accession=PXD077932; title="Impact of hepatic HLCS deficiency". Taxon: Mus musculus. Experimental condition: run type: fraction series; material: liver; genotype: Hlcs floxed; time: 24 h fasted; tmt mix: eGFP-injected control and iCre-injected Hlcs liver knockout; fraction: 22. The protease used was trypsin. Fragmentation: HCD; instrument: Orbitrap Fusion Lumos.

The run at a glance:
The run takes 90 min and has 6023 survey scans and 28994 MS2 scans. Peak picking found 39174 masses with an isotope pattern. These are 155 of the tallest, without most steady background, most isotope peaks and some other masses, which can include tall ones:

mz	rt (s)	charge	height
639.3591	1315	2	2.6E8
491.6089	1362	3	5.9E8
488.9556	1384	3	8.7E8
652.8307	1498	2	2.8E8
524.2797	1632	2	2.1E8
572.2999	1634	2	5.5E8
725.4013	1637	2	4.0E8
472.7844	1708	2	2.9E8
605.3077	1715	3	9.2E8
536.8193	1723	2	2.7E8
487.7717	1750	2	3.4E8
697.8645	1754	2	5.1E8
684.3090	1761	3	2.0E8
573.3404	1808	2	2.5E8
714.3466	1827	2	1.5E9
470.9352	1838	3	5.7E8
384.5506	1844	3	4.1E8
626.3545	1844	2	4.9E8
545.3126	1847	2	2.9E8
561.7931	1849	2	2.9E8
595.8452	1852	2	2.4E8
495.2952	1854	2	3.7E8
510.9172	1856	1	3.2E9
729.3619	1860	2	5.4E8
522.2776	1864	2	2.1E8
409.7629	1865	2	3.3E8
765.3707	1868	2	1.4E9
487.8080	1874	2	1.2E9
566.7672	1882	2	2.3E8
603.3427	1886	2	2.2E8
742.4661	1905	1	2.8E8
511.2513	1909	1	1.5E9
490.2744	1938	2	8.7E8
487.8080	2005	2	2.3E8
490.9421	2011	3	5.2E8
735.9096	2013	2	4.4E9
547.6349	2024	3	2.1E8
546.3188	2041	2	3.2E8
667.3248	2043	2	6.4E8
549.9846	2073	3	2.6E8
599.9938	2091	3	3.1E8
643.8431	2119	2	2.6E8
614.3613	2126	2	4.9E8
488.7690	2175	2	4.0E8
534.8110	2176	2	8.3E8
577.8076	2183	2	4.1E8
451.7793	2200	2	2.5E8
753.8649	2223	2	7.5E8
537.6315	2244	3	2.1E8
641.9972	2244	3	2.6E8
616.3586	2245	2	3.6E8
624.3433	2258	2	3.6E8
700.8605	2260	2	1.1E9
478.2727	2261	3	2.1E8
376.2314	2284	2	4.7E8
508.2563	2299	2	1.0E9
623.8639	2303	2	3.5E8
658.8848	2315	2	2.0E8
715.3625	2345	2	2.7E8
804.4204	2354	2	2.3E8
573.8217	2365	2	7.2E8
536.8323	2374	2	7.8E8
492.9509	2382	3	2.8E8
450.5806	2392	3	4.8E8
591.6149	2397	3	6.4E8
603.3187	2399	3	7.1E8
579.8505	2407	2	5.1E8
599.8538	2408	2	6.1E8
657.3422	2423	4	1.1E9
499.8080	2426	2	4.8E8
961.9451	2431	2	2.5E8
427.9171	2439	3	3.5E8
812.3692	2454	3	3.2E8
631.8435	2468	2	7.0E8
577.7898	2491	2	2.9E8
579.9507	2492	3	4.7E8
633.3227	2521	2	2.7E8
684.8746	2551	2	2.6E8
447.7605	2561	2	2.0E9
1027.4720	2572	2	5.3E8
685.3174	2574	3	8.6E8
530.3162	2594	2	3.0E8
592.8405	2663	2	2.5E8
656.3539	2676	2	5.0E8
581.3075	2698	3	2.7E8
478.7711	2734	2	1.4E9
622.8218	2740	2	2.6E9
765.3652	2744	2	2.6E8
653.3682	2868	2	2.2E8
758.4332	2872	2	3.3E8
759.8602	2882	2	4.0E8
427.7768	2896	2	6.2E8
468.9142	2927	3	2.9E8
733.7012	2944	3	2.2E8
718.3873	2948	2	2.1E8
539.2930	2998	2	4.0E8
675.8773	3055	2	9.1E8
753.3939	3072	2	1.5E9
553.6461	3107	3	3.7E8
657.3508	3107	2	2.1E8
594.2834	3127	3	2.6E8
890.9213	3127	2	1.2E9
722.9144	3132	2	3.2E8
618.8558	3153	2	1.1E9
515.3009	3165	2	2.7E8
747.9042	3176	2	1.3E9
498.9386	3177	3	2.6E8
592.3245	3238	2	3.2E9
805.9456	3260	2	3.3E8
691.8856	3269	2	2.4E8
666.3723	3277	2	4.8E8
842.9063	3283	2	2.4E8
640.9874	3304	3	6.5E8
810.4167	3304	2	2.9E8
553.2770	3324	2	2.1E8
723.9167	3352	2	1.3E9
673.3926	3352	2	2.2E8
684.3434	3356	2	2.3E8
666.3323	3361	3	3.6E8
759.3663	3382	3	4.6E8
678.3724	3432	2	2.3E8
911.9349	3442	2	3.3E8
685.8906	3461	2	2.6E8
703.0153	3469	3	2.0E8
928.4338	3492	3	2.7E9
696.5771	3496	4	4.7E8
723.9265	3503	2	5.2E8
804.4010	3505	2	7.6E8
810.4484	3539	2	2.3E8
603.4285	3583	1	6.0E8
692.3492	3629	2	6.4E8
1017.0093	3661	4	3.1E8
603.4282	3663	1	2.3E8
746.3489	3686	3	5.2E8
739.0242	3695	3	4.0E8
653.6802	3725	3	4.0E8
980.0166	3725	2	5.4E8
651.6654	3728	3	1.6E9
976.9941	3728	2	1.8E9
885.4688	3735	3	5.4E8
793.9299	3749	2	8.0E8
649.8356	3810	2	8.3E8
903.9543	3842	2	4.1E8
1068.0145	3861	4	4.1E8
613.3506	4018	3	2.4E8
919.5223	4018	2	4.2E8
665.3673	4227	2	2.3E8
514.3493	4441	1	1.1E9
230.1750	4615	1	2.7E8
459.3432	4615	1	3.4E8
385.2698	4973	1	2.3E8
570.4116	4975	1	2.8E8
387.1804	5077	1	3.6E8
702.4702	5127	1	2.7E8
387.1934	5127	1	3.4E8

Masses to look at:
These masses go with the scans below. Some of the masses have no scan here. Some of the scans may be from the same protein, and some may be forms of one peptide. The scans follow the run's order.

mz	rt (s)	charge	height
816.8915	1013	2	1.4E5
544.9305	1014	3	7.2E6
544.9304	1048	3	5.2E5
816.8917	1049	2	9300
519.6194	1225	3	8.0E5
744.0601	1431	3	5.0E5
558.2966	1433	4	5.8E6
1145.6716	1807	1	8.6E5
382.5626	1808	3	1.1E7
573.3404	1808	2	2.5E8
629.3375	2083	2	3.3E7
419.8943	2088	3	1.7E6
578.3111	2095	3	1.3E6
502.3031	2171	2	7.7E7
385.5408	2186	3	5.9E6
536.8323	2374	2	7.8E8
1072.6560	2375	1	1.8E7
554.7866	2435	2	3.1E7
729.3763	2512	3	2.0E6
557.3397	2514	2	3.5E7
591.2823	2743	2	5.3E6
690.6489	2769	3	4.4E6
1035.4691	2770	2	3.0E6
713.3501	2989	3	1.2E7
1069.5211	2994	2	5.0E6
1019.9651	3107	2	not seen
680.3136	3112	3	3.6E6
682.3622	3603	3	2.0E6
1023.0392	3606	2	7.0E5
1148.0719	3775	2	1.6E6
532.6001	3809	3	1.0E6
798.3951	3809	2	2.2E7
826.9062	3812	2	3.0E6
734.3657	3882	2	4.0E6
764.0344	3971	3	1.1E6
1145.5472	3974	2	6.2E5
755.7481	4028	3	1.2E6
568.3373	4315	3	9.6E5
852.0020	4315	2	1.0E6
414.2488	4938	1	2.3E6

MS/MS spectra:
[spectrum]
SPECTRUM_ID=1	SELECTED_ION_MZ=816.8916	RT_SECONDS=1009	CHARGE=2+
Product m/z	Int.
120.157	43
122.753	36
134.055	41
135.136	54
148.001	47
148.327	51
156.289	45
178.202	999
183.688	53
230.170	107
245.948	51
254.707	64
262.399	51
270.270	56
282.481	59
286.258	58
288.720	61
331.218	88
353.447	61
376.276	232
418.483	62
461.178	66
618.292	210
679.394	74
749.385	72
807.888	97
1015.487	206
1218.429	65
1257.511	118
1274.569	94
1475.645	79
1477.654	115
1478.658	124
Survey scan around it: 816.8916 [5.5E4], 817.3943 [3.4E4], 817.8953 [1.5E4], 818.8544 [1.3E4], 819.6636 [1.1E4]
Assignments: 230.170 -> tag ion, 331.218 -> a1, 376.276 -> y1, 618.292 -> b4, 749.385 -> y4, 807.888 -> parent-H2O++, 1015.487 -> y6, 1257.511 -> b9, 1274.569 -> y9
Peptide candidates: {"(tmt)-ESGDHEEEDK(tmt)": "highly likely"}
Protein: Hepatoma-derived growth factor (Hdgf, P51859)

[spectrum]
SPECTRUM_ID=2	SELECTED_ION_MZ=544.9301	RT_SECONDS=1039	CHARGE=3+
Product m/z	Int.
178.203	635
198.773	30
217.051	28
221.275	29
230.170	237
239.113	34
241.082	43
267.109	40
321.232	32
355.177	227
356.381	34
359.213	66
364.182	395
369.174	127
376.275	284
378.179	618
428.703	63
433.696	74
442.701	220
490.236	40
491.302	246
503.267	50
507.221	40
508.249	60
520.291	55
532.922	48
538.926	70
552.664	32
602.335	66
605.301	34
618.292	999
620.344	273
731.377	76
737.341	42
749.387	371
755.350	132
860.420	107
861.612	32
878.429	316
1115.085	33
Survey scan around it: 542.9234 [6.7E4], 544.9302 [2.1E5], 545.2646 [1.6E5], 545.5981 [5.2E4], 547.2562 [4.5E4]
The same neutral mass as scan 1, at another charge. Recurring here: that scan's b4, y1 and y4.
Assignments: 230.170 -> tag ion, 239.113 -> int. HE-CO, 267.109 -> int. HE, 359.213 -> b1, 369.174 -> b5-H2O++, 376.275 -> y1, 378.179 -> b5++, 433.696 -> b6-H2O++, 442.701 -> b6++, 491.302 -> y2, 503.267 -> b3, 507.221 -> b7++, 508.249 -> y6++, 538.926 -> parent-H2O+++, 602.335 -> y3-H2O, 618.292 -> b4, 620.344 -> y3, 731.377 -> y4-H2O, 737.341 -> b5-H2O, 749.387 -> y4, 755.350 -> b5, 860.420 -> y5-H2O, 878.429 -> y5
Peptide candidates: {"(tmt)-ESGDHEEEDK(tmt)": "almost certain"}
Protein: Hepatoma-derived growth factor (Hdgf, P51859)

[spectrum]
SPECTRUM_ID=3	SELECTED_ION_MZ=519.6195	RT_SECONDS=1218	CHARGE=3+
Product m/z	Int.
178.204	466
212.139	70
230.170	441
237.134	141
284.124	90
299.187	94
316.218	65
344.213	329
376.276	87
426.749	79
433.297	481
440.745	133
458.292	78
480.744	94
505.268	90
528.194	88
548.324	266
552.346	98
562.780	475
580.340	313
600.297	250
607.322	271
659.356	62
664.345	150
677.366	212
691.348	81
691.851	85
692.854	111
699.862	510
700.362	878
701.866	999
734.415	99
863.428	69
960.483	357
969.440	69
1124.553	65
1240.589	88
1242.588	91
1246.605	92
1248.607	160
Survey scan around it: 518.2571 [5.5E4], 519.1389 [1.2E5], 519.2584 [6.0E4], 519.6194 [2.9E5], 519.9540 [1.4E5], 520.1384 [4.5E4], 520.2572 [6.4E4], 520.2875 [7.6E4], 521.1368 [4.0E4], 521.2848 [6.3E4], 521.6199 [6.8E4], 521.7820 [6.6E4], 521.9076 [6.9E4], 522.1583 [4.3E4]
Assignments: 230.170 -> tag ion, 284.124 -> int. PGE, 299.187 -> b3++, 316.218 -> a1, 344.213 -> b1, 376.276 -> y1, 433.297 -> y2, 440.745 -> b6++, 480.744 -> y7++, 505.268 -> b7++, 528.194 -> int. PGEED, 548.324 -> y3, 562.780 -> b8++, 580.340 -> b3-NH3, 607.322 -> y9++, 659.356 -> y4-H2O, 677.366 -> y4, 734.415 -> b5-NH3, 863.428 -> y6, 960.483 -> y7, 1124.553 -> b8
Peptide candidates: {"(tmt)-NPRPGEEDGK(tmt)": "almost certain"}
Protein: Guanylate kinase (Guk1, Q64520)

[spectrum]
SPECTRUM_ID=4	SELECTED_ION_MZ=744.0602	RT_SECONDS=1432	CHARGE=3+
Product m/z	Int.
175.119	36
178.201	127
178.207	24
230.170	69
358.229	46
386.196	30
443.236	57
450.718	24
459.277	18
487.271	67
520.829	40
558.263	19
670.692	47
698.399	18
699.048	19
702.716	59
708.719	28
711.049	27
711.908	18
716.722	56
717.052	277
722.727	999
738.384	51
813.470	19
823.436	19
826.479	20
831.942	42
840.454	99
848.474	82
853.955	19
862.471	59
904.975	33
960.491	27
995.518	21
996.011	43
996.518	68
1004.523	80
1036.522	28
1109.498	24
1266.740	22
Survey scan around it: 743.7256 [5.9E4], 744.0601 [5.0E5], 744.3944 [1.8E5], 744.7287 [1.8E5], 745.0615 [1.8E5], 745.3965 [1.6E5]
Assignments: 175.119 -> y1, 230.170 -> tag ion, 358.229 -> b1, 443.236 -> y4-CH4SO, 459.277 -> a2, 487.271 -> b2, 520.829 -> b5++, 558.263 -> y5-CH4SO, 698.399 -> b8++, 722.727 -> parent-CH4SO+++, 738.384 -> parent-NH3+++, 853.955 -> b11-NH3++, 862.471 -> b11++, 1266.740 -> b7
Peptide candidates: {"(tmt)-QEPVK(tmt)PEEGRDM(ox)ANR": "highly likely"}
Protein: Transforming protein RhoA (Rhoa, Q9QUI0)

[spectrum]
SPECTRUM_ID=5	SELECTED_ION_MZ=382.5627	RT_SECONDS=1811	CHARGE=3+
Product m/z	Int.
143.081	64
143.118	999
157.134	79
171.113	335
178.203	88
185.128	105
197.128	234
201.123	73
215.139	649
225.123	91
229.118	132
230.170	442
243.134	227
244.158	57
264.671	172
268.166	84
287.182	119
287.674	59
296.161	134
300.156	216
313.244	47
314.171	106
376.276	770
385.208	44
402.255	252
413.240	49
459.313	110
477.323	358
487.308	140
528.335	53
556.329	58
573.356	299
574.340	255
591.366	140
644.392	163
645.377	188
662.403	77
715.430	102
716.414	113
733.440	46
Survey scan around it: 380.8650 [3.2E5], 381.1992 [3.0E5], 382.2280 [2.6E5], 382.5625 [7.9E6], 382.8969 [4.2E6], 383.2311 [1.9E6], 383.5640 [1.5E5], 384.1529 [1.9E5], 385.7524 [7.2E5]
Assignments: 143.081 -> int. AA, 143.118 -> a2, 157.134 -> int. LA-CO, 171.113 -> b2, 185.128 -> int. LA, 201.123 -> int. VE-CO, 215.139 -> int. EL-CO, 225.123 -> int. EL-H2O, 229.118 -> int. VE, 230.170 -> tag ion, 243.134 -> int. EL, 287.182 -> y3-H2O++, 287.674 -> y3-NH3++, 296.161 -> int. ELA-H2O, 300.156 -> b3, 314.171 -> int. ELA, 376.276 -> y1, 385.208 -> int. ELAA, 413.240 -> b4, 459.313 -> y2-H2O, 477.323 -> y2, 573.356 -> y3-H2O, 574.340 -> y3-NH3, 591.366 -> y3, 644.392 -> y4-H2O, 645.377 -> y4-NH3, 662.403 -> y4, 715.430 -> y5-H2O, 716.414 -> y5-NH3, 733.440 -> y5
Peptide candidates: {"AVELAANTK(tmt)": "almost certain"}
Protein: Transketolase (Tkt, P40142)

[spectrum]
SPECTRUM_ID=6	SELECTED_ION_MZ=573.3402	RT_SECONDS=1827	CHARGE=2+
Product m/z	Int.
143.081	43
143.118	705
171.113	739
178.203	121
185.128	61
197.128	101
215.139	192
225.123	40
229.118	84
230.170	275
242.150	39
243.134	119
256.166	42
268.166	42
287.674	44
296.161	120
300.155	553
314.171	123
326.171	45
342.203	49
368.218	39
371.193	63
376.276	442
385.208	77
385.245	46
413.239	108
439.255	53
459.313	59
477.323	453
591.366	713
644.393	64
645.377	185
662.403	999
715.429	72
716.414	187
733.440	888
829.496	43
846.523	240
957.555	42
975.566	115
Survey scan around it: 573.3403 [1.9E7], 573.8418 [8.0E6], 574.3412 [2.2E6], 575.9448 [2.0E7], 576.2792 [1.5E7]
The same neutral mass as scan 5, at another charge and at about the same time. Recurring here: that scan's b2, b3, b4, y1, y2, y3, y4 and y5.
Assignments: 143.081 -> int. AA, 143.118 -> a2, 171.113 -> b2, 185.128 -> int. LA, 215.139 -> int. EL-CO, 225.123 -> int. EL-H2O, 229.118 -> int. VE, 230.170 -> tag ion, 243.134 -> int. EL, 256.166 -> int. LAA, 296.161 -> int. ELA-H2O, 300.155 -> b3, 314.171 -> int. ELA, 342.203 -> int. VEL, 376.276 -> y1, 385.208 -> int. ELAA, 385.245 -> a4, 413.239 -> b4, 459.313 -> y2-H2O, 477.323 -> y2, 591.366 -> y3, 644.393 -> y4-H2O, 645.377 -> y4-NH3, 662.403 -> y4, 715.429 -> y5-H2O, 716.414 -> y5-NH3, 733.440 -> y5, 829.496 -> y6-NH3, 846.523 -> y6, 957.555 -> y7-H2O, 975.566 -> y7
Peptide candidates: {"AVELAANTK(tmt)": "almost certain"}
Protein: Transketolase (Tkt, P40142)

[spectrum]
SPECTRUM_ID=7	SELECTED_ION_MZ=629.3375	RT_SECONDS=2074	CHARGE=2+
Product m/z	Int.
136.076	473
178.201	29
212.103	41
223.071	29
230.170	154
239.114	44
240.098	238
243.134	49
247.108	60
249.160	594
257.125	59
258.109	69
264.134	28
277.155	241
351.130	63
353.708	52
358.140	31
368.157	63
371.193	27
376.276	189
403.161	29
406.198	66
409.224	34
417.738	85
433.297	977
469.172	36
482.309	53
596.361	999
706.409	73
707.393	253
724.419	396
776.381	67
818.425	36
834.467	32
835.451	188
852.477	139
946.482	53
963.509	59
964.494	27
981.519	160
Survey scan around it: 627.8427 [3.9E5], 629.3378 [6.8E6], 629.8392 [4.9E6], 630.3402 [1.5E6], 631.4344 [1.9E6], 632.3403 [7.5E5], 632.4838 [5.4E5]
Assignments: 136.076 -> imm. Y, 230.170 -> tag ion, 240.098 -> int. EQ-H2O, 243.134 -> int. LE, 249.160 -> a2, 257.125 -> int. QQ, 258.109 -> int. EQ, 277.155 -> b2, 371.193 -> int. LEQ, 376.276 -> y1, 406.198 -> b3, 433.297 -> y2, 596.361 -> y3, 706.409 -> y4-H2O, 707.393 -> y4-NH3, 724.419 -> y4, 835.451 -> y5-NH3, 852.477 -> y5, 963.509 -> y6-H2O, 964.494 -> y6-NH3, 981.519 -> y6
Peptide candidates: {"YLEQQYGK(tmt)": "almost certain"}
Protein: Solute carrier organic anion transporter family member 1A1 (Slco1a1, Q9QXZ6) (or a close relative)

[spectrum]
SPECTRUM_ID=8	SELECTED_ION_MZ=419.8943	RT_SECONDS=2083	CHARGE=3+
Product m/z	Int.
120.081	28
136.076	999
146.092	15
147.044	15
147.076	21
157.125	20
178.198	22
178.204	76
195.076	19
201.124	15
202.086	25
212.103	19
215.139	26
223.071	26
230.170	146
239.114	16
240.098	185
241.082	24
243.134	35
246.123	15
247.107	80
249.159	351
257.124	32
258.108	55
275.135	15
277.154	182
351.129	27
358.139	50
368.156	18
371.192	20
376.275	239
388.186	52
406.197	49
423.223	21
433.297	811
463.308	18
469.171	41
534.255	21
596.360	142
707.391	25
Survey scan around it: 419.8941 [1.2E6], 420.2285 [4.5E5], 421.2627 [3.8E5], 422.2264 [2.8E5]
Same neutral mass as scan 7, at another charge and at about the same time. The peaks in common include scan 7's b2, b3, y1, y2 and y3.
Assignments: 136.076 -> imm. Y, 215.139 -> int. LE-CO, 230.170 -> tag ion, 240.098 -> int. EQ-H2O, 243.134 -> int. LE, 249.159 -> a2, 257.124 -> int. QQ, 258.108 -> int. EQ, 277.154 -> b2, 371.192 -> int. LEQ, 376.275 -> y1, 388.186 -> b3-H2O, 406.197 -> b3, 433.297 -> y2, 534.255 -> b4, 596.360 -> y3, 707.391 -> y4-NH3
Peptide candidates: {"YLEQQYGK(tmt)": "almost certain"}
Protein: Solute carrier organic anion transporter family member 1A1 (Slco1a1, Q9QXZ6) (or a close relative)

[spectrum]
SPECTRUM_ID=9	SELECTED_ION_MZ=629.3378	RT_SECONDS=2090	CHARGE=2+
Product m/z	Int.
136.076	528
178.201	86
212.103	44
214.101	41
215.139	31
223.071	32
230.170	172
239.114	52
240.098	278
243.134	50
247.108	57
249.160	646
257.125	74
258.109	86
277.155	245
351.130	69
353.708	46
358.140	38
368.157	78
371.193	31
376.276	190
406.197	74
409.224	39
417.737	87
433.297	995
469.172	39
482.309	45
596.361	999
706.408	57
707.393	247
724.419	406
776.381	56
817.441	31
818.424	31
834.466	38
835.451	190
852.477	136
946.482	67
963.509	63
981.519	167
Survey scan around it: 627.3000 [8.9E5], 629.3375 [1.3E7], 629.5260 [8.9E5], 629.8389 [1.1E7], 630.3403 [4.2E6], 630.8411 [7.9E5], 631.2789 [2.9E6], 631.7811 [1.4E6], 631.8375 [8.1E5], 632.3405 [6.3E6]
Same neutral mass as scan 8, at another charge and at about the same time. Recurring here: that scan's b2, b3, y1, y2 and y3.
Assignments: 136.076 -> imm. Y, 215.139 -> int. LE-CO, 230.170 -> tag ion, 240.098 -> int. EQ-H2O, 243.134 -> int. LE, 249.160 -> a2, 257.125 -> int. QQ, 258.109 -> int. EQ, 277.155 -> b2, 371.193 -> int. LEQ, 376.276 -> y1, 406.197 -> b3, 433.297 -> y2, 596.361 -> y3, 706.408 -> y4-H2O, 707.393 -> y4-NH3, 724.419 -> y4, 835.451 -> y5-NH3, 852.477 -> y5, 963.509 -> y6-H2O, 981.519 -> y6
Peptide candidates: {"YLEQQYGK(tmt)": "almost certain"}
Protein: Solute carrier organic anion transporter family member 1A1 (Slco1a1, Q9QXZ6) (or a close relative)

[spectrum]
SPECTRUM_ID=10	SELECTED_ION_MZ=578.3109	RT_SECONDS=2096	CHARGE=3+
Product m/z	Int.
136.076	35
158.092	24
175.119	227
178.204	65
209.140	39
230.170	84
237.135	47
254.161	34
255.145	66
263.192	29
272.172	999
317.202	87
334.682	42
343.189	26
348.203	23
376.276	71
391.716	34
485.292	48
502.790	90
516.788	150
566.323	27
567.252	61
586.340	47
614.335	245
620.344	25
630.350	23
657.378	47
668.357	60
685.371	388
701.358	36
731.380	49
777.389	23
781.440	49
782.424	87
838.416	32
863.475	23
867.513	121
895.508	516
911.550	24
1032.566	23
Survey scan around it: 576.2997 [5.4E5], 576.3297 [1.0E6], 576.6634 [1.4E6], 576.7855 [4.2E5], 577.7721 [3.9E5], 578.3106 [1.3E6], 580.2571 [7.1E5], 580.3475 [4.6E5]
Assignments: 158.092 -> y1-NH3, 175.119 -> y1, 209.140 -> int. HV-CO, 230.170 -> tag ion, 237.135 -> int. HV, 254.161 -> y2-H2O, 255.145 -> y2-NH3, 272.172 -> y2, 317.202 -> b1, 348.203 -> int. PLH, 485.292 -> b3, 516.788 -> b8++, 566.323 -> b9++, 586.340 -> a4, 614.335 -> b4, 630.350 -> b10++, 657.378 -> a5, 685.371 -> b5, 701.358 -> y6, 731.380 -> b12++, 782.424 -> b6, 838.416 -> y7, 867.513 -> a7, 895.508 -> b7, 1032.566 -> b8
Peptide candidates: {"(tmt)-SPAEAPLHVQSDPR": "almost certain"}
Protein: Guanine nucleotide exchange factor subunit RIC1 (Ric1, Q69ZJ7)

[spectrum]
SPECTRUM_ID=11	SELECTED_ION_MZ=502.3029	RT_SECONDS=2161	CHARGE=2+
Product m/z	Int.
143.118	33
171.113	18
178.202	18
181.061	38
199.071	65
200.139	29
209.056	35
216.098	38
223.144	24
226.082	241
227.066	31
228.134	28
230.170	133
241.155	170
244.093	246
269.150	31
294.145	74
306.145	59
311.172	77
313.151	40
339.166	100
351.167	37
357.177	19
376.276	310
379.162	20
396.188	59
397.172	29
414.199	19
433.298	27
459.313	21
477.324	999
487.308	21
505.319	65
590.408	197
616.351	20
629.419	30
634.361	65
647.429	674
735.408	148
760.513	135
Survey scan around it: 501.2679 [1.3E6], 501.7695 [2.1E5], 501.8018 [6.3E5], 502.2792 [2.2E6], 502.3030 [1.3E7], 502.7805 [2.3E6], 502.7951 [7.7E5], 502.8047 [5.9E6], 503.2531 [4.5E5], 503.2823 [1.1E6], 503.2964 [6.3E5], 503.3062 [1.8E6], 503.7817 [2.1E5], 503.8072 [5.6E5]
Assignments: 143.118 -> int. LG-CO, 171.113 -> int. LG, 200.139 -> int. NL-CO, 216.098 -> a2, 226.082 -> b2-H2O, 227.066 -> b2-NH3, 228.134 -> int. NL, 230.170 -> tag ion, 244.093 -> b2, 339.166 -> b3-H2O, 357.177 -> b3, 376.276 -> y1, 396.188 -> b4-H2O, 397.172 -> b4-NH3, 414.199 -> b4, 459.313 -> y2-H2O, 477.324 -> y2, 590.408 -> y3, 629.419 -> y4-H2O, 647.429 -> y4, 760.513 -> y5
Peptide candidates: {"ENLGITK(tmt)": "almost certain"}
Protein: Solute carrier organic anion transporter family member 1A1 (Slco1a1, Q9QXZ6)

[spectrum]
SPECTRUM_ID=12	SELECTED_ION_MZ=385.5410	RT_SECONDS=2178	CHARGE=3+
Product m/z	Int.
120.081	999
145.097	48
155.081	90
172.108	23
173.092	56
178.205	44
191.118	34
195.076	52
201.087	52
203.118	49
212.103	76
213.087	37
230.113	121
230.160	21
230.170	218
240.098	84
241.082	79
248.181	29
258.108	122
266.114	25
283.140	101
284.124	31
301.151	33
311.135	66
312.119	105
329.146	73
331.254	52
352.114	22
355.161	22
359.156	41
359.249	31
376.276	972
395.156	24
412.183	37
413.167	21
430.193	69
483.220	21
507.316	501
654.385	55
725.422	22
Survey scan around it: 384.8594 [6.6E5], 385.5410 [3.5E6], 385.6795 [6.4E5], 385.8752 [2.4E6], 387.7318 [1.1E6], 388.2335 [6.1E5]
Assignments: none made
Peptide candidates: unassigned

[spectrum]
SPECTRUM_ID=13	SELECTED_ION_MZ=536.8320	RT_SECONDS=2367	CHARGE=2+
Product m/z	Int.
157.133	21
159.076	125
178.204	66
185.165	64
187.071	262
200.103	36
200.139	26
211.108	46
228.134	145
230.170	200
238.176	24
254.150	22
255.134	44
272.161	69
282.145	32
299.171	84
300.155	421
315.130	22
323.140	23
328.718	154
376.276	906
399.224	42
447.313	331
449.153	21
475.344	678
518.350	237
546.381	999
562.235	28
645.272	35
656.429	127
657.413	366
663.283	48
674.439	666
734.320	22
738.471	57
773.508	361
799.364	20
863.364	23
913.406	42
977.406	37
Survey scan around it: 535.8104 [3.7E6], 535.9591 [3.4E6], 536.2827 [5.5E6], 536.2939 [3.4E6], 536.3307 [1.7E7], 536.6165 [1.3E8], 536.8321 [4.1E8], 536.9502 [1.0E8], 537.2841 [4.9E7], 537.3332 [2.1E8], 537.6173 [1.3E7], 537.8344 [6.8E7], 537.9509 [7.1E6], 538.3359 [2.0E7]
Assignments: 159.076 -> a2, 187.071 -> b2, 200.103 -> int. QA, 200.139 -> int. VQ-CO, 228.134 -> int. VQ, 230.170 -> tag ion, 272.161 -> a3, 282.145 -> b3-H2O, 299.171 -> int. VQA, 300.155 -> b3, 376.276 -> y1, 399.224 -> b4, 475.344 -> y2, 546.381 -> y3, 656.429 -> y4-H2O, 657.413 -> y4-NH3, 674.439 -> y4, 773.508 -> y5
Peptide candidates: {"DAIVQAVK(tmt)": "almost certain"}
Protein: Transketolase (Tkt, P40142)

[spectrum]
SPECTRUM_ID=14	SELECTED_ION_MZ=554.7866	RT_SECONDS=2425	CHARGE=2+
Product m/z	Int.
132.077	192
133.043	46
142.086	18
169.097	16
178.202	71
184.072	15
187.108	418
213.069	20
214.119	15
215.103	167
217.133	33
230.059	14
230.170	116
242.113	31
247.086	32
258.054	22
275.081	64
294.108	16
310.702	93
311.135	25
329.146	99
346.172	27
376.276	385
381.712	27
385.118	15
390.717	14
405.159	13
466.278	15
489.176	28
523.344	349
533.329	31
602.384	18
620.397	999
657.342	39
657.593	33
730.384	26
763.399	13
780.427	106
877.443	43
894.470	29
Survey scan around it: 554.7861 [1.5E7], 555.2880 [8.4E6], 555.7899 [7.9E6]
Assignments: 133.043 -> imm. C(cam), 187.108 -> a2, 214.119 -> int. VN, 215.103 -> b2, 230.170 -> tag ion, 247.086 -> int. NC(cam)-CO, 275.081 -> int. NC(cam), 311.135 -> b3-H2O, 329.146 -> b3, 376.276 -> y1, 390.717 -> y4++, 405.159 -> int. C(cam)PF, 489.176 -> b4, 523.344 -> y2, 602.384 -> y3-H2O, 620.397 -> y3, 763.399 -> y4-NH3, 780.427 -> y4, 877.443 -> y5-NH3, 894.470 -> y5
Peptide candidates: {"DVNC(cam)PFK(tmt)": "almost certain"}
Protein: RNA transcription, translation and transport factor protein (RTRAF, Q9CQE8)

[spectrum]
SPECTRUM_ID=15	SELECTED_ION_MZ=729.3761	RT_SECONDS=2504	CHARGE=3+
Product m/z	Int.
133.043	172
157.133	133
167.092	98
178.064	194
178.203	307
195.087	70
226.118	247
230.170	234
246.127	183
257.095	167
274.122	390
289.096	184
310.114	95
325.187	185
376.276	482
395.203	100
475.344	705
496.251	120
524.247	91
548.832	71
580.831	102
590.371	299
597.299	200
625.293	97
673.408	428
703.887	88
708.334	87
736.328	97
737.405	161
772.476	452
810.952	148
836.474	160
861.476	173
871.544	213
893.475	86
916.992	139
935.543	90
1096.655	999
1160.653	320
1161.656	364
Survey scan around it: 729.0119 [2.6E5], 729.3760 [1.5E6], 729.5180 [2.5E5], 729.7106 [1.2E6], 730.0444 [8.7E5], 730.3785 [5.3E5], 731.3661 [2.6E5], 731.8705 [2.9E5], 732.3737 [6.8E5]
Assignments: 133.043 -> imm. C(cam), 230.170 -> tag ion, 246.127 -> a2, 274.122 -> b2, 310.114 -> int. DGH, 325.187 -> int. PQV, 376.276 -> y1, 475.344 -> y2, 548.832 -> y8-CH4SO++, 580.831 -> y8++, 590.371 -> y3, 673.408 -> y4-CH4SO, 737.405 -> y4, 772.476 -> y5-CH4SO, 836.474 -> y5, 871.544 -> y6-CH4SO, 935.543 -> y6, 1096.655 -> y8-CH4SO, 1160.653 -> y8, 1161.656 -> y8 iso1
Peptide candidates: {"LC(cam)QTTIDGHPQVVM(ox)DVK(tmt)": "almost certain"}
Protein: Glutamyl-tRNA(Gln) amidotransferase subunit B, mitochondrial (Gatb, Q99JT1)

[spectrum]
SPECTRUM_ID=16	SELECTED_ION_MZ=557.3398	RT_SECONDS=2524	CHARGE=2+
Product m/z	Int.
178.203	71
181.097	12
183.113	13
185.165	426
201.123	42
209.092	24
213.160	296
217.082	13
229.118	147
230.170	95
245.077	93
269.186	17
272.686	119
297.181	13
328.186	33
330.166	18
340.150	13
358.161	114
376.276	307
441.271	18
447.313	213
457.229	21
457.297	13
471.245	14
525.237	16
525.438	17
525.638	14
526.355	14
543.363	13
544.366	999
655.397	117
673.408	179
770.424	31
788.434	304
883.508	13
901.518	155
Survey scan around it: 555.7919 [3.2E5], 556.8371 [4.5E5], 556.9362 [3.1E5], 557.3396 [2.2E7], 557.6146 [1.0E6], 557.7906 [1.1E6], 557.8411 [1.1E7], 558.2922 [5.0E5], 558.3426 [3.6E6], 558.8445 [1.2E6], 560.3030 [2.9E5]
Assignments: 185.165 -> a2, 201.123 -> int. ID-CO, 213.160 -> b2, 217.082 -> int. DE-CO, 229.118 -> int. ID, 230.170 -> tag ion, 245.077 -> int. DE, 328.186 -> int. VID, 340.150 -> int. IDE-H2O, 358.161 -> int. IDE, 376.276 -> y1, 441.271 -> b4, 447.313 -> y2, 457.229 -> int. VIDE, 526.355 -> y3-H2O, 544.366 -> y3, 655.397 -> y4-H2O, 673.408 -> y4, 770.424 -> y5-H2O, 788.434 -> y5, 883.508 -> y6-H2O, 901.518 -> y6
Peptide candidates: {"LVIDEPAK(tmt)": "almost certain"}
Protein: Hepatoma-derived growth factor (Hdgf, P51859)

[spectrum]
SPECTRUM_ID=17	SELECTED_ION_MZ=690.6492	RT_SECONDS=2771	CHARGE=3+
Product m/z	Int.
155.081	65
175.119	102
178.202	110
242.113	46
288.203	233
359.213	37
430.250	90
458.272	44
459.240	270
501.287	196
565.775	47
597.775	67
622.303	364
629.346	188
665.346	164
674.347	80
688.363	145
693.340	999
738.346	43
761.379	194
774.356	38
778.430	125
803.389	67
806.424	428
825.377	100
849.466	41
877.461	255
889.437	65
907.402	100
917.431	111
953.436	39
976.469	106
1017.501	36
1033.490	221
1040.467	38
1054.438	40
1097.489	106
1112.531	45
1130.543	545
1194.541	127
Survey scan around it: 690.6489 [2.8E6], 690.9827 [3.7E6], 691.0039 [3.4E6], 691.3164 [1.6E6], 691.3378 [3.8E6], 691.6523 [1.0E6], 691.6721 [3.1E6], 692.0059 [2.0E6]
Assignments: 175.119 -> y1, 288.203 -> y2, 359.213 -> b1, 430.250 -> b2, 501.287 -> b3, 629.346 -> b4, 688.363 -> y6, 803.389 -> y7, 917.431 -> y8, 1054.438 -> b7
Peptide candidates: {"(tmt)-EAAQM(ox)DM(diox)VNDGVEDLR": "highly likely"}
Protein: Glutathione S-transferase P 1 (Gstp1, P19157)

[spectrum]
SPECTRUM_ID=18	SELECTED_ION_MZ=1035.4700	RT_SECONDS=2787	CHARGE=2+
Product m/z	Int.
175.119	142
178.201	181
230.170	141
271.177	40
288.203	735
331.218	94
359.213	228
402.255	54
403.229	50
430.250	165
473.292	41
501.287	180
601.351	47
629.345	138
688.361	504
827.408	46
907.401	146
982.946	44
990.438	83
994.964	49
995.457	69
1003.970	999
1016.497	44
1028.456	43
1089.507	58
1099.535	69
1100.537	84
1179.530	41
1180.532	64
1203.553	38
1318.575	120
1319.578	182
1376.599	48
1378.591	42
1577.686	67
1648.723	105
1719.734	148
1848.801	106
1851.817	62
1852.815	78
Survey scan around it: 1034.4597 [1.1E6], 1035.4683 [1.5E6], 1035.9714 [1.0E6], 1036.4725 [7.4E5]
The same neutral mass as scan 17, in a different charge state and at about the same time. Recurring here: that scan's b1, b2, b3, b4, y1, y2 and y6.
Assignments: 175.119 -> y1, 230.170 -> tag ion, 271.177 -> y2-NH3, 288.203 -> y2, 331.218 -> a1, 359.213 -> b1, 402.255 -> a2, 403.229 -> y3, 430.250 -> b2, 473.292 -> a3, 501.287 -> b3, 601.351 -> a4, 629.345 -> b4, 688.361 -> y6, 827.408 -> b6-CH4SO, 990.438 -> b7-CH4SO, 1016.497 -> y9, 1089.507 -> b8-CH4SO, 1179.530 -> y10, 1203.553 -> b9-CH4SO, 1318.575 -> b10-CH4SO, 1319.578 -> b10-CH4SO iso1
Peptide candidates: {"(tmt)-EAAQM(ox)DM(diox)VNDGVEDLR": "highly likely"}
Protein: Glutathione S-transferase P 1 (Gstp1, P19157)

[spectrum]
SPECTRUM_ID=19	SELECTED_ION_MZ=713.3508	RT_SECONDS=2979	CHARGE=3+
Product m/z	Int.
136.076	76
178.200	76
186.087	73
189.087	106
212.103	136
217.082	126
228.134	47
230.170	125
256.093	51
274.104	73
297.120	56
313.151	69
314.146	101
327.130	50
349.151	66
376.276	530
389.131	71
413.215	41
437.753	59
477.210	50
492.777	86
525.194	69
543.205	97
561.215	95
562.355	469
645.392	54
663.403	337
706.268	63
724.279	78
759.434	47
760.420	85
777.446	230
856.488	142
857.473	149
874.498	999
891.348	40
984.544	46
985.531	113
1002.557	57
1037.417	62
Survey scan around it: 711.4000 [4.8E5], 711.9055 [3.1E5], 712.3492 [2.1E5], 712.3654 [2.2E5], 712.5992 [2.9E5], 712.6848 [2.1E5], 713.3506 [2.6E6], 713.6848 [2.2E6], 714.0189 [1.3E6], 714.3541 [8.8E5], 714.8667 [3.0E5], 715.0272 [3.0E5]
Assignments: 136.076 -> imm. Y, 186.087 -> int. GQ, 189.087 -> a2, 212.103 -> int. PN, 217.082 -> b2, 228.134 -> int. QV, 230.170 -> tag ion, 256.093 -> b3-H2O, 274.104 -> b3, 313.151 -> int. PNT, 314.146 -> int. GQQ, 349.151 -> int. YGQ, 376.276 -> y1, 389.131 -> b4, 413.215 -> int. GQQV, 437.753 -> y5++, 477.210 -> int. YGQQ, 492.777 -> y6-H2O++, 543.205 -> b6-H2O, 561.215 -> b6, 562.355 -> y2, 645.392 -> y3-H2O, 663.403 -> y3, 706.268 -> b7-H2O, 724.279 -> b7, 759.434 -> y4-H2O, 760.420 -> y4-NH3, 777.446 -> y4, 856.488 -> y5-H2O, 857.473 -> y5-NH3, 874.498 -> y5, 891.348 -> b9-H2O, 984.544 -> y6-H2O, 985.531 -> y6-NH3, 1002.557 -> y6, 1037.417 -> b10
Peptide candidates: {"SEGDTAYGQQVQPNTWK(tmt)": "almost certain"}
Protein: Lipoma-preferred partner homolog (Lpp, Q8BFW7)

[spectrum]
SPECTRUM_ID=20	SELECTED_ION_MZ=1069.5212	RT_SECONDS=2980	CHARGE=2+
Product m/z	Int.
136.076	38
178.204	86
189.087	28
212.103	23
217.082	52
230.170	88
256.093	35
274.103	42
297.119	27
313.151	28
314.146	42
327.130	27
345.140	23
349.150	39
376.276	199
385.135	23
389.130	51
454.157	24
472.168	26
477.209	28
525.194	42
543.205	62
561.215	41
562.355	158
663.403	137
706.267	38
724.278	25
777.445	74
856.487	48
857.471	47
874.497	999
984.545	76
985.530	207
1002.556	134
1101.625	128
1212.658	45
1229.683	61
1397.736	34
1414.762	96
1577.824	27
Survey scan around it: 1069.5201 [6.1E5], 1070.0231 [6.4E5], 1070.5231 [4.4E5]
The same neutral mass as scan 19, at another charge and at about the same time. The peaks in common include that scan's b6, b7, y1, y2, y3, y4, y5 and y6.
Assignments: 136.076 -> imm. Y, 189.087 -> a2, 212.103 -> int. PN, 217.082 -> b2, 230.170 -> tag ion, 256.093 -> b3-H2O, 274.103 -> b3, 313.151 -> int. PNT, 314.146 -> int. GQQ, 345.140 -> int. GDTA, 349.150 -> int. YGQ, 376.276 -> y1, 389.130 -> b4, 472.168 -> b5-H2O, 477.209 -> int. YGQQ, 543.205 -> b6-H2O, 561.215 -> b6, 562.355 -> y2, 663.403 -> y3, 706.267 -> b7-H2O, 724.278 -> b7, 777.445 -> y4, 856.487 -> y5-H2O, 857.471 -> y5-NH3, 874.497 -> y5, 984.545 -> y6-H2O, 985.530 -> y6-NH3, 1002.556 -> y6, 1101.625 -> y7, 1212.658 -> y8-NH3, 1229.683 -> y8, 1397.736 -> y10-NH3, 1414.762 -> y10, 1577.824 -> y11
Peptide candidates: {"SEGDTAYGQQVQPNTWK(tmt)": "almost certain"}
Protein: Lipoma-preferred partner homolog (Lpp, Q8BFW7)

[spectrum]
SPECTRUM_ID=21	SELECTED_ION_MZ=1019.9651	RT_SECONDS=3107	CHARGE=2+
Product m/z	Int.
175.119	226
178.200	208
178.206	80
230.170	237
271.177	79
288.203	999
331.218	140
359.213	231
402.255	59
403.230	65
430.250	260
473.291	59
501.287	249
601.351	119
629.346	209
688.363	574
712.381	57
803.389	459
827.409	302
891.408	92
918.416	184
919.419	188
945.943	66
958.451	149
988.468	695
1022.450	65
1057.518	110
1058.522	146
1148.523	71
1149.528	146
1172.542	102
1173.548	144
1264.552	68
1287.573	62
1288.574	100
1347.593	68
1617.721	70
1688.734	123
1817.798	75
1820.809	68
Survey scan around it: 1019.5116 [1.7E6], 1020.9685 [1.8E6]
Against scan 18, this peptide measures about 31.01 Da lighter. Shared peaks include scan 18's b1, b2, b3, b4, y1, y2, y3 and y6. Shifted by that mass: that scan's y10 to 1148.523.
Assignments: 175.119 -> y1, 230.170 -> tag ion, 271.177 -> y2-NH3, 288.203 -> y2, 331.218 -> a1, 359.213 -> b1, 402.255 -> a2, 403.230 -> y3, 430.250 -> b2, 473.291 -> a3, 501.287 -> b3, 601.351 -> a4, 629.346 -> b4, 688.363 -> y6, 712.381 -> b5-CH4SO, 803.389 -> y7, 827.409 -> b6-CH4SO, 891.408 -> b6, 918.416 -> y8, 919.419 -> y8 iso1, 958.451 -> b7-CH4SO, 1022.450 -> b7, 1057.518 -> b8-CH4SO, 1148.523 -> y10, 1172.542 -> b9-CH4SO, 1173.548 -> b9-CH4SO iso1, 1287.573 -> b10-CH4SO
Peptide candidates: {"(tmt)-EAAQM(ox)DMVN(deam)DGVEDLR": "almost certain"}
Protein: Glutathione S-transferase P 1 (Gstp1, P19157)

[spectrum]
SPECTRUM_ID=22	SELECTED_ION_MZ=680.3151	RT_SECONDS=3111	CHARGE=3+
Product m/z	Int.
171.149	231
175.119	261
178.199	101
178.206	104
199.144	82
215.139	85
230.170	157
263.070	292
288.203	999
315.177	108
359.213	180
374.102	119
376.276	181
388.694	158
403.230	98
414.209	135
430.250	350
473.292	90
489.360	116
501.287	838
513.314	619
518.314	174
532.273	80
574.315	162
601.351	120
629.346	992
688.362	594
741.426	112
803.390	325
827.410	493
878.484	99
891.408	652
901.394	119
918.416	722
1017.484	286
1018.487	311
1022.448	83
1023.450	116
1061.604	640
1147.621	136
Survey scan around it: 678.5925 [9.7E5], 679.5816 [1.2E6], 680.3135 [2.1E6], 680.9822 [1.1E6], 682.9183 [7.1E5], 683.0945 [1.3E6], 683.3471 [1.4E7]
Same neutral mass as scan 21, in a different charge state and at about the same time. Shared peaks include that scan's b6, b7, y1, y2, y3, y6, y7 and y8.
Assignments: 175.119 -> y1, 230.170 -> tag ion, 263.070 -> int. M(ox)D, 288.203 -> y2, 359.213 -> b1, 403.230 -> y3, 430.250 -> b2, 473.292 -> a3, 501.287 -> b3, 532.273 -> y4, 601.351 -> a4, 629.346 -> b4, 688.362 -> y6, 803.390 -> y7, 827.410 -> b6-CH4SO, 891.408 -> b6, 901.394 -> y8-NH3, 918.416 -> y8, 1017.484 -> y9, 1018.487 -> y9 iso1, 1022.448 -> b7
Peptide candidates: {"(tmt)-EAAQM(ox)DMVN(deam)DGVEDLR": "almost certain"}
Protein: Glutathione S-transferase P 1 (Gstp1, P19157)

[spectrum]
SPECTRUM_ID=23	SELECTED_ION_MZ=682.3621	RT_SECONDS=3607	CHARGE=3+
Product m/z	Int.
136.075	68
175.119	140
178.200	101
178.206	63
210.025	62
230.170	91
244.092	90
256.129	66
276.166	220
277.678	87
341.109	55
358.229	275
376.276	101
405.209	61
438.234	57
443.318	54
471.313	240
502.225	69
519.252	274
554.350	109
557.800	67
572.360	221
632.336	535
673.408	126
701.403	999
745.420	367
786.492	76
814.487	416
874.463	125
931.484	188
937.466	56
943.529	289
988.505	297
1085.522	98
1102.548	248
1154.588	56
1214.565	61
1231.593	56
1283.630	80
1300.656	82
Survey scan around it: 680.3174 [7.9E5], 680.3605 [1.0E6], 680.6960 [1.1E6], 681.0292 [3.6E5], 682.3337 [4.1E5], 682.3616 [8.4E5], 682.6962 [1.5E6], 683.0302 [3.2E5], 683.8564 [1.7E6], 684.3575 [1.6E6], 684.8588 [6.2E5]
Assignments: 175.119 -> y1, 230.170 -> tag ion, 244.092 -> int. EN, 276.166 -> y2, 358.229 -> b1, 405.209 -> y3, 443.318 -> a2, 471.313 -> b2, 502.225 -> y4-NH3, 519.252 -> y4, 554.350 -> b3-H2O, 572.360 -> b3, 632.336 -> y5, 673.408 -> a4, 701.403 -> b4, 745.420 -> y6, 786.492 -> a5, 814.487 -> b5, 874.463 -> y7, 931.484 -> y8, 943.529 -> b6, 988.505 -> y9, 1085.522 -> y10-NH3, 1102.548 -> y10, 1154.588 -> b9-NH3, 1214.565 -> y11-NH3, 1231.593 -> y11, 1283.630 -> b10-NH3, 1300.656 -> b10
Peptide candidates: {"(tmt)-QITELENGGEILNETR": "almost certain"}
Protein: Glutamyl-tRNA(Gln) amidotransferase subunit B, mitochondrial (Gatb, Q99JT1)

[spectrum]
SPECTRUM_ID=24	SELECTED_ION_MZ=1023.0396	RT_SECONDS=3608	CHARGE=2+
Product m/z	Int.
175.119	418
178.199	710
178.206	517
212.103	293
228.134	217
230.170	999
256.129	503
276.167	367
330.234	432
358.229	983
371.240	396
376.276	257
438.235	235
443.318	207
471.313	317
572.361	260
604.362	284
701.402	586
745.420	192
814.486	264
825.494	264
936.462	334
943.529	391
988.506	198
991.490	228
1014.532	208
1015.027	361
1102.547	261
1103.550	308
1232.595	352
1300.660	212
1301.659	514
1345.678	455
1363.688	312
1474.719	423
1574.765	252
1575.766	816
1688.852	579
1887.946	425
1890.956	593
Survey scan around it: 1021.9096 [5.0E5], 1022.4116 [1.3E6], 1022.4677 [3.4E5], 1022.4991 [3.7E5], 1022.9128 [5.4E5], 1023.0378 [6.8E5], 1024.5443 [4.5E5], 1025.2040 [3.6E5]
The same neutral mass as scan 23, in a different charge state and at about the same time. Shared peaks include scan 23's b5, b6, b10, y1, y2, y6, y9 and y10.
Assignments: 175.119 -> y1, 230.170 -> tag ion, 276.167 -> y2, 330.234 -> a1, 358.229 -> b1, 443.318 -> a2, 471.313 -> b2, 572.361 -> b3, 701.402 -> b4, 745.420 -> y6, 814.486 -> b5, 943.529 -> b6, 988.506 -> y9, 1014.532 -> parent-NH3++, 1015.027 -> parent-NH3++ iso1, 1102.547 -> y10, 1103.550 -> y10 iso1, 1300.660 -> b10, 1574.765 -> y14
Peptide candidates: {"(tmt)-QITELENGGEILNETR": "almost certain"}
Protein: Glutamyl-tRNA(Gln) amidotransferase subunit B, mitochondrial (Gatb, Q99JT1)

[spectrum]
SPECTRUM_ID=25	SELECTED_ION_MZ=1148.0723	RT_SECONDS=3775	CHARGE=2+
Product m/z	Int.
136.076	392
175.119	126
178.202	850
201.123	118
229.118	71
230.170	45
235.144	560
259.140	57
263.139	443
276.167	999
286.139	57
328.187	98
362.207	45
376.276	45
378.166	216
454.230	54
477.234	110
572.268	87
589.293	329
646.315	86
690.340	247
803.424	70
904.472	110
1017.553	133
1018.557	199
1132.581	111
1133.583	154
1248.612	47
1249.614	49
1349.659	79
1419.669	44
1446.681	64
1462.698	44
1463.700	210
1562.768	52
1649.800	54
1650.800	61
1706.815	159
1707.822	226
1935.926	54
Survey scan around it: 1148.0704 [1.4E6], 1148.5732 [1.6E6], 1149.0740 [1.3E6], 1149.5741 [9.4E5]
Assignments: 136.076 -> imm. Y, 175.119 -> y1, 201.123 -> int. DI-CO, 229.118 -> int. DI, 235.144 -> a2, 259.140 -> y2-NH3, 263.139 -> b2, 276.167 -> y2, 286.139 -> int. DIG, 328.187 -> int. VDI, 362.207 -> b3, 378.166 -> int. YVD, 477.234 -> b4, 572.268 -> y5-NH3, 589.293 -> y5, 690.340 -> y6, 803.424 -> y7, 904.472 -> y8, 1017.553 -> y9, 1132.581 -> y10, 1133.583 -> y10 iso1, 1462.698 -> y13
Peptide candidates: {"VYVDIGSVNTDDLTITPTDTR": "almost certain"}
Protein: Solute carrier organic anion transporter family member 1A1 (Slco1a1, Q9QXZ6)

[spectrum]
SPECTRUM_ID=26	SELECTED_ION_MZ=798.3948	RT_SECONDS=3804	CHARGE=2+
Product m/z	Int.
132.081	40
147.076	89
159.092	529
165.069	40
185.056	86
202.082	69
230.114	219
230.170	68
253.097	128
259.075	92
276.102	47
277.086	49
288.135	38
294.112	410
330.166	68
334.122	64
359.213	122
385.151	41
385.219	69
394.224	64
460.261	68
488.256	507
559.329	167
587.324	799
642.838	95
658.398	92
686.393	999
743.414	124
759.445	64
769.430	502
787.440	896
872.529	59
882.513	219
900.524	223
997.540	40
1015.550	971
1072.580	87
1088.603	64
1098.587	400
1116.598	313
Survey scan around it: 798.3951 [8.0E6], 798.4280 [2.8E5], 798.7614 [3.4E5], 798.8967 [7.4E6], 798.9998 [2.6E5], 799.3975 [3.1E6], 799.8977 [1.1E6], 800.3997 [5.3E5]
Assignments: 147.076 -> y1, 159.092 -> imm. W, 230.114 -> y2-CH4SO, 230.170 -> tag ion, 276.102 -> y2-H2O, 277.086 -> y2-NH3, 288.135 -> int. TW, 294.112 -> y2, 330.166 -> int. TID, 334.122 -> int. WM(ox), 359.213 -> b1, 460.261 -> a2, 488.256 -> b2, 559.329 -> a3, 587.324 -> b3, 658.398 -> a4, 686.393 -> b4, 759.445 -> a5, 769.430 -> b5-H2O, 787.440 -> b5, 872.529 -> a6, 882.513 -> b6-H2O, 900.524 -> b6, 997.540 -> b7-H2O, 1015.550 -> b7, 1088.603 -> a8, 1098.587 -> b8-H2O, 1116.598 -> b8
Peptide candidates: {"(tmt)-EEVVTIDTWM(ox)Q": "almost certain"}
Protein: Glutathione S-transferase P 1 (Gstp1, P19157) (or a close relative)

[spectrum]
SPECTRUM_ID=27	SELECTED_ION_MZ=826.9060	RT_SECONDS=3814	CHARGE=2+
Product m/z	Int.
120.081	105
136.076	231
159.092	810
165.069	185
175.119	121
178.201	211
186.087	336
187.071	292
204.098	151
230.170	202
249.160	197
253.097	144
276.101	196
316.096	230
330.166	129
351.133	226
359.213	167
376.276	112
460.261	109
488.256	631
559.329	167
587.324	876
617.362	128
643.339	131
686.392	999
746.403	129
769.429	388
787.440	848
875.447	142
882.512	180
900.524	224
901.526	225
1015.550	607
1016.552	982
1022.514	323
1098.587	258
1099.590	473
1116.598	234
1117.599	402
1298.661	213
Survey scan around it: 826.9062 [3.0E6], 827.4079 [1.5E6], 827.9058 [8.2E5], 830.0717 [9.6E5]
Relative to scan 26, this peptide measures about 57.02 Da heavier. The peaks in common include that scan's b1, b2, b3, b4, b5, b6, b7 and b8. Shifted by that mass: scan 26's y1 to 204.098 (y2 here), y2 to 351.133 (y3 here).
Assignments: 159.092 -> imm. W, 186.087 -> y2-H2O, 187.071 -> y2-NH3, 204.098 -> y2, 230.170 -> tag ion, 276.101 -> int. M(ox)Q, 330.166 -> int. TID, 351.133 -> y3, 359.213 -> b1, 460.261 -> a2, 488.256 -> b2, 559.329 -> a3, 587.324 -> b3, 686.392 -> b4, 769.429 -> b5-H2O, 787.440 -> b5, 882.512 -> b6-H2O, 900.524 -> b6, 901.526 -> b6 iso1, 1015.550 -> b7, 1098.587 -> b8-H2O, 1116.598 -> b8
Peptide candidates: {"(tmt)-EEVVTIDTWM(ox)QG": "almost certain"}
Protein: Glutathione S-transferase P 1 (Gstp1, P19157) (or a close relative)

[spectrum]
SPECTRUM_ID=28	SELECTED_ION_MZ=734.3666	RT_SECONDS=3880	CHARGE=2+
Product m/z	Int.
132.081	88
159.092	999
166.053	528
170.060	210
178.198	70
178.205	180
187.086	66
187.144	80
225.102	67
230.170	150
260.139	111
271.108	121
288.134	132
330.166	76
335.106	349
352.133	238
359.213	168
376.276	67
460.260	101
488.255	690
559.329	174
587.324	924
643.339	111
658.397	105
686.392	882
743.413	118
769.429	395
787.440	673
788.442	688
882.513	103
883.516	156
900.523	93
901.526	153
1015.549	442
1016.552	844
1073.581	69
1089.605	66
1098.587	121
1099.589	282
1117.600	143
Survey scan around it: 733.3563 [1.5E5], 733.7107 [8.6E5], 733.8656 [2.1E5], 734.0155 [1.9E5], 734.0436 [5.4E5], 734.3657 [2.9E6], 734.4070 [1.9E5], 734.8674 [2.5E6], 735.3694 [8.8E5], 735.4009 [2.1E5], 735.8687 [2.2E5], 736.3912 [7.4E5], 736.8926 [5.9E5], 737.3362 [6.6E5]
Against scan 26, this peptide measures about 128.06 Da lighter. The peaks in common include scan 26's b1, b2, b3, b4, b5, b6 and b7. Shifted by that mass: that scan's y2 to 166.053 (y1 here).
Assignments: 159.092 -> imm. W, 166.053 -> y1, 230.170 -> tag ion, 288.134 -> y2-CH4SO, 330.166 -> int. TID, 352.133 -> y2, 359.213 -> b1, 460.260 -> a2, 488.255 -> b2, 559.329 -> a3, 587.324 -> b3, 658.397 -> a4, 686.392 -> b4, 769.429 -> b5-H2O, 787.440 -> b5, 788.442 -> b5 iso1, 882.513 -> b6-H2O, 900.523 -> b6, 1015.549 -> b7, 1098.587 -> b8-H2O
Peptide candidates: {"(tmt)-EEVVTIDTWM(ox)": "almost certain"}
Protein: Glutathione S-transferase P 1 (Gstp1, P19157) (or a close relative)

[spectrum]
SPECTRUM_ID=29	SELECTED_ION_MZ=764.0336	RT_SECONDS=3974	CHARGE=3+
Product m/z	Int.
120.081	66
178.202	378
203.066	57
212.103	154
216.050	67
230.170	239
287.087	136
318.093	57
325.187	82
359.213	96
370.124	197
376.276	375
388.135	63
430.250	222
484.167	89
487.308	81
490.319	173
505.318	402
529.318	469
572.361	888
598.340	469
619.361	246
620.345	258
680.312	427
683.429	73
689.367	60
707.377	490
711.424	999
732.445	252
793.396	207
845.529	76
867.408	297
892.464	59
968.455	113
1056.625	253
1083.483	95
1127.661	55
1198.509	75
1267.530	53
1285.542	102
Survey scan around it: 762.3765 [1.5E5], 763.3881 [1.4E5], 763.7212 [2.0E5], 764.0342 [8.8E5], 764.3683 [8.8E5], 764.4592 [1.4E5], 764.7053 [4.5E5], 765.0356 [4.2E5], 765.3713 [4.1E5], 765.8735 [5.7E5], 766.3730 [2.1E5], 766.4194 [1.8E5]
Assignments: 203.066 -> int. SD, 230.170 -> tag ion, 318.093 -> int. SDD, 359.213 -> b1, 376.276 -> y1, 430.250 -> b2, 487.308 -> y2-H2O, 505.318 -> y2, 529.318 -> b3, 620.345 -> y3, 680.312 -> b4, 689.367 -> y4-H2O, 707.377 -> y4, 793.396 -> b5, 867.408 -> y5, 892.464 -> b6, 968.455 -> y6, 1083.483 -> y7, 1198.509 -> y8, 1267.530 -> y9-H2O, 1285.542 -> y9
Peptide candidates: {"(tmt)-EAVC(triox)IVLSDDTC(cam)SDEK(tmt)": "highly likely"}
Protein: Transitional endoplasmic reticulum ATPase (Vcp, Q01853)

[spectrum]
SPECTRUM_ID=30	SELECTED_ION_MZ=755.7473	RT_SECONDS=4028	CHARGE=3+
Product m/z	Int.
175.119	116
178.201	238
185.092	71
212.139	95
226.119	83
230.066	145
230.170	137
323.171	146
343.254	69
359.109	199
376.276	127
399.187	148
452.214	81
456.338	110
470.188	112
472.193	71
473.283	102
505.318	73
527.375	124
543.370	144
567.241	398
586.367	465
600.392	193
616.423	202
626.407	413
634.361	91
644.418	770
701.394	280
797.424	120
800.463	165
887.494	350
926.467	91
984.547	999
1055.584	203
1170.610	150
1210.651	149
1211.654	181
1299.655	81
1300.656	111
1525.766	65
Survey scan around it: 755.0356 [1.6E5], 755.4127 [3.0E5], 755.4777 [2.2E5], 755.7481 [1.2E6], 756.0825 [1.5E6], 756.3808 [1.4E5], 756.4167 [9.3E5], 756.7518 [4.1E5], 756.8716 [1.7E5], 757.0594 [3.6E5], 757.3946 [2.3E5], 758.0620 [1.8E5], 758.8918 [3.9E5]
Assignments: none made
Peptide candidates: no peptide assigned

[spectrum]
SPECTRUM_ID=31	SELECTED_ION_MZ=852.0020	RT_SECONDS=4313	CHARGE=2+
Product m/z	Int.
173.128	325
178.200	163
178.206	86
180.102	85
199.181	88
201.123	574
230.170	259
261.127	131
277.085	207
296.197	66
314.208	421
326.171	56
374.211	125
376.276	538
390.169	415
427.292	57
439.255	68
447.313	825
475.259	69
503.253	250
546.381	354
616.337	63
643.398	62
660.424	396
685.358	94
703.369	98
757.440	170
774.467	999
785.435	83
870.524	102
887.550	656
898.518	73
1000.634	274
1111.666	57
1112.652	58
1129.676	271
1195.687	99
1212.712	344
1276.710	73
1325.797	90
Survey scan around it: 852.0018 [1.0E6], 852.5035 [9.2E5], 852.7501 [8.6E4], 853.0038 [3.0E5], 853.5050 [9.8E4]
Assignments: 173.128 -> a2, 201.123 -> b2, 230.170 -> tag ion, 261.127 -> int. IM(ox), 277.085 -> int. M(ox)E, 296.197 -> b3-H2O, 314.208 -> b3, 374.211 -> int. LIM(ox), 376.276 -> y1, 390.169 -> int. IM(ox)E, 427.292 -> b4, 447.313 -> y2, 503.253 -> int. LIM(ox)E, 546.381 -> y3, 643.398 -> y4-NH3, 660.424 -> y4, 685.358 -> b6-H2O, 703.369 -> b6, 757.440 -> y5-NH3, 774.467 -> y5, 870.524 -> y6-NH3, 887.550 -> y6, 1000.634 -> y7, 1111.666 -> y8-H2O, 1112.652 -> y8-NH3, 1129.676 -> y8, 1212.712 -> y9-CH4SO, 1276.710 -> y9, 1325.797 -> y10-CH4SO
Peptide candidates: {"TVLIM(ox)ELINNVAK(tmt)": "almost certain"}
Protein: ATP synthase F(1) complex catalytic subunit beta, mitochondrial (Atp5f1b, P56480)

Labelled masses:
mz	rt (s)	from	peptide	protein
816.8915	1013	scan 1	(tmt)-ESGDHEEEDK(tmt)	Hdgf
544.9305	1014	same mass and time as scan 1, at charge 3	(tmt)-ESGDHEEEDK(tmt)	Hdgf
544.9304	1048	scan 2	(tmt)-ESGDHEEEDK(tmt)	Hdgf
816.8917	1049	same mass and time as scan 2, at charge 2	(tmt)-ESGDHEEEDK(tmt)	Hdgf
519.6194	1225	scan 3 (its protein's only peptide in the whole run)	(tmt)-NPRPGEEDGK(tmt)	Guk1 (rests on one peptide)
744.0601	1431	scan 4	(tmt)-QEPVK(tmt)PEEGRDM(ox)ANR	Rhoa
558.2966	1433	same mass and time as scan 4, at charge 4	(tmt)-QEPVK(tmt)PEEGRDM(ox)ANR	Rhoa
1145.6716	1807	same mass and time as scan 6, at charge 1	AVELAANTK(tmt)	Tkt
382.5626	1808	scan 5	AVELAANTK(tmt)	Tkt
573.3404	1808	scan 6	AVELAANTK(tmt)	Tkt
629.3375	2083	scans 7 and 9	YLEQQYGK(tmt)	Slco1a1 (or a close relative)
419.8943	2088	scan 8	YLEQQYGK(tmt)	Slco1a1 (or a close relative)
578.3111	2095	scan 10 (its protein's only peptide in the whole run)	(tmt)-SPAEAPLHVQSDPR	Ric1 (rests on one peptide)
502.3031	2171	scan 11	ENLGITK(tmt)	Slco1a1
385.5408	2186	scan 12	unknown	-
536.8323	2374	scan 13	DAIVQAVK(tmt)	Tkt
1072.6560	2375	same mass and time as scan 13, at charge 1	DAIVQAVK(tmt)	Tkt
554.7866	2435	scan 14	DVNC(cam)PFK(tmt)	RTRAF
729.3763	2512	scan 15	LC(cam)QTTIDGHPQVVM(ox)DVK(tmt)	Gatb
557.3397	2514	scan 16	LVIDEPAK(tmt)	Hdgf
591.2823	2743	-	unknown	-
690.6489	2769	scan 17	(tmt)-EAAQM(ox)DM(diox)VNDGVEDLR	Gstp1
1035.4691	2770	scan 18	(tmt)-EAAQM(ox)DM(diox)VNDGVEDLR	Gstp1
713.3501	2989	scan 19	SEGDTAYGQQVQPNTWK(tmt)	Lpp
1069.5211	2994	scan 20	SEGDTAYGQQVQPNTWK(tmt)	Lpp
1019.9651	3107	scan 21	(tmt)-EAAQM(ox)DMVN(deam)DGVEDLR	Gstp1
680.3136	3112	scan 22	(tmt)-EAAQM(ox)DMVN(deam)DGVEDLR	Gstp1
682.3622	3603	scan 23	(tmt)-QITELENGGEILNETR	Gatb
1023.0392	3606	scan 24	(tmt)-QITELENGGEILNETR	Gatb
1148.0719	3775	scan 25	VYVDIGSVNTDDLTITPTDTR	Slco1a1
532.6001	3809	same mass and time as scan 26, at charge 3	(tmt)-EEVVTIDTWM(ox)Q	Gstp1 (or a close relative)
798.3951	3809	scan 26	(tmt)-EEVVTIDTWM(ox)Q	Gstp1 (or a close relative)
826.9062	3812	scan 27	(tmt)-EEVVTIDTWM(ox)QG	Gstp1 (or a close relative)
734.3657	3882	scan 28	(tmt)-EEVVTIDTWM(ox)	Gstp1 (or a close relative)
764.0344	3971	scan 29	(tmt)-EAVC(triox)IVLSDDTC(cam)SDEK(tmt)	Vcp
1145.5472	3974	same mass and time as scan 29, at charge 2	(tmt)-EAVC(triox)IVLSDDTC(cam)SDEK(tmt)	Vcp
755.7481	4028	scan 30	unknown	-
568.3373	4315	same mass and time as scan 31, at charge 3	TVLIM(ox)ELINNVAK(tmt)	Atp5f1b
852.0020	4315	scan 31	TVLIM(ox)ELINNVAK(tmt)	Atp5f1b
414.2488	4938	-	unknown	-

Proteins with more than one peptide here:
- Scans 1, 2 and 16: 2 peptides of Hepatoma-derived growth factor (Hdgf, P51859). These scans cover residues 139-146 and 171-180 of its 237 residues.
- Scans 5, 6 and 13: 2 peptides of Transketolase (Tkt, P40142). These scans cover residues 457-465 and 610-617 of its 623 residues.
- Scans 7, 8, 9, 11 and 25: 3 peptides of Solute carrier organic anion transporter family member 1A1 (Slco1a1, Q9QXZ6). These scans cover residues 220-240, 297-303 and 342-349 of its 670 residues. 1 of the peptides could also come from a close relative.
- Scans 15, 23 and 24: 2 peptides of Glutamyl-tRNA(Gln) amidotransferase subunit B, mitochondrial (Gatb, Q99JT1). These scans cover residues 299-314 and 504-520 of its 557 residues.
- Scans 17, 18, 21, 22, 26, 27 and 28: 4 peptides of Glutathione S-transferase P 1 (Gstp1, P19157). These scans cover residues 31-42 and 86-101 of its 210 residues. 3 of the peptides could also come from a close relative.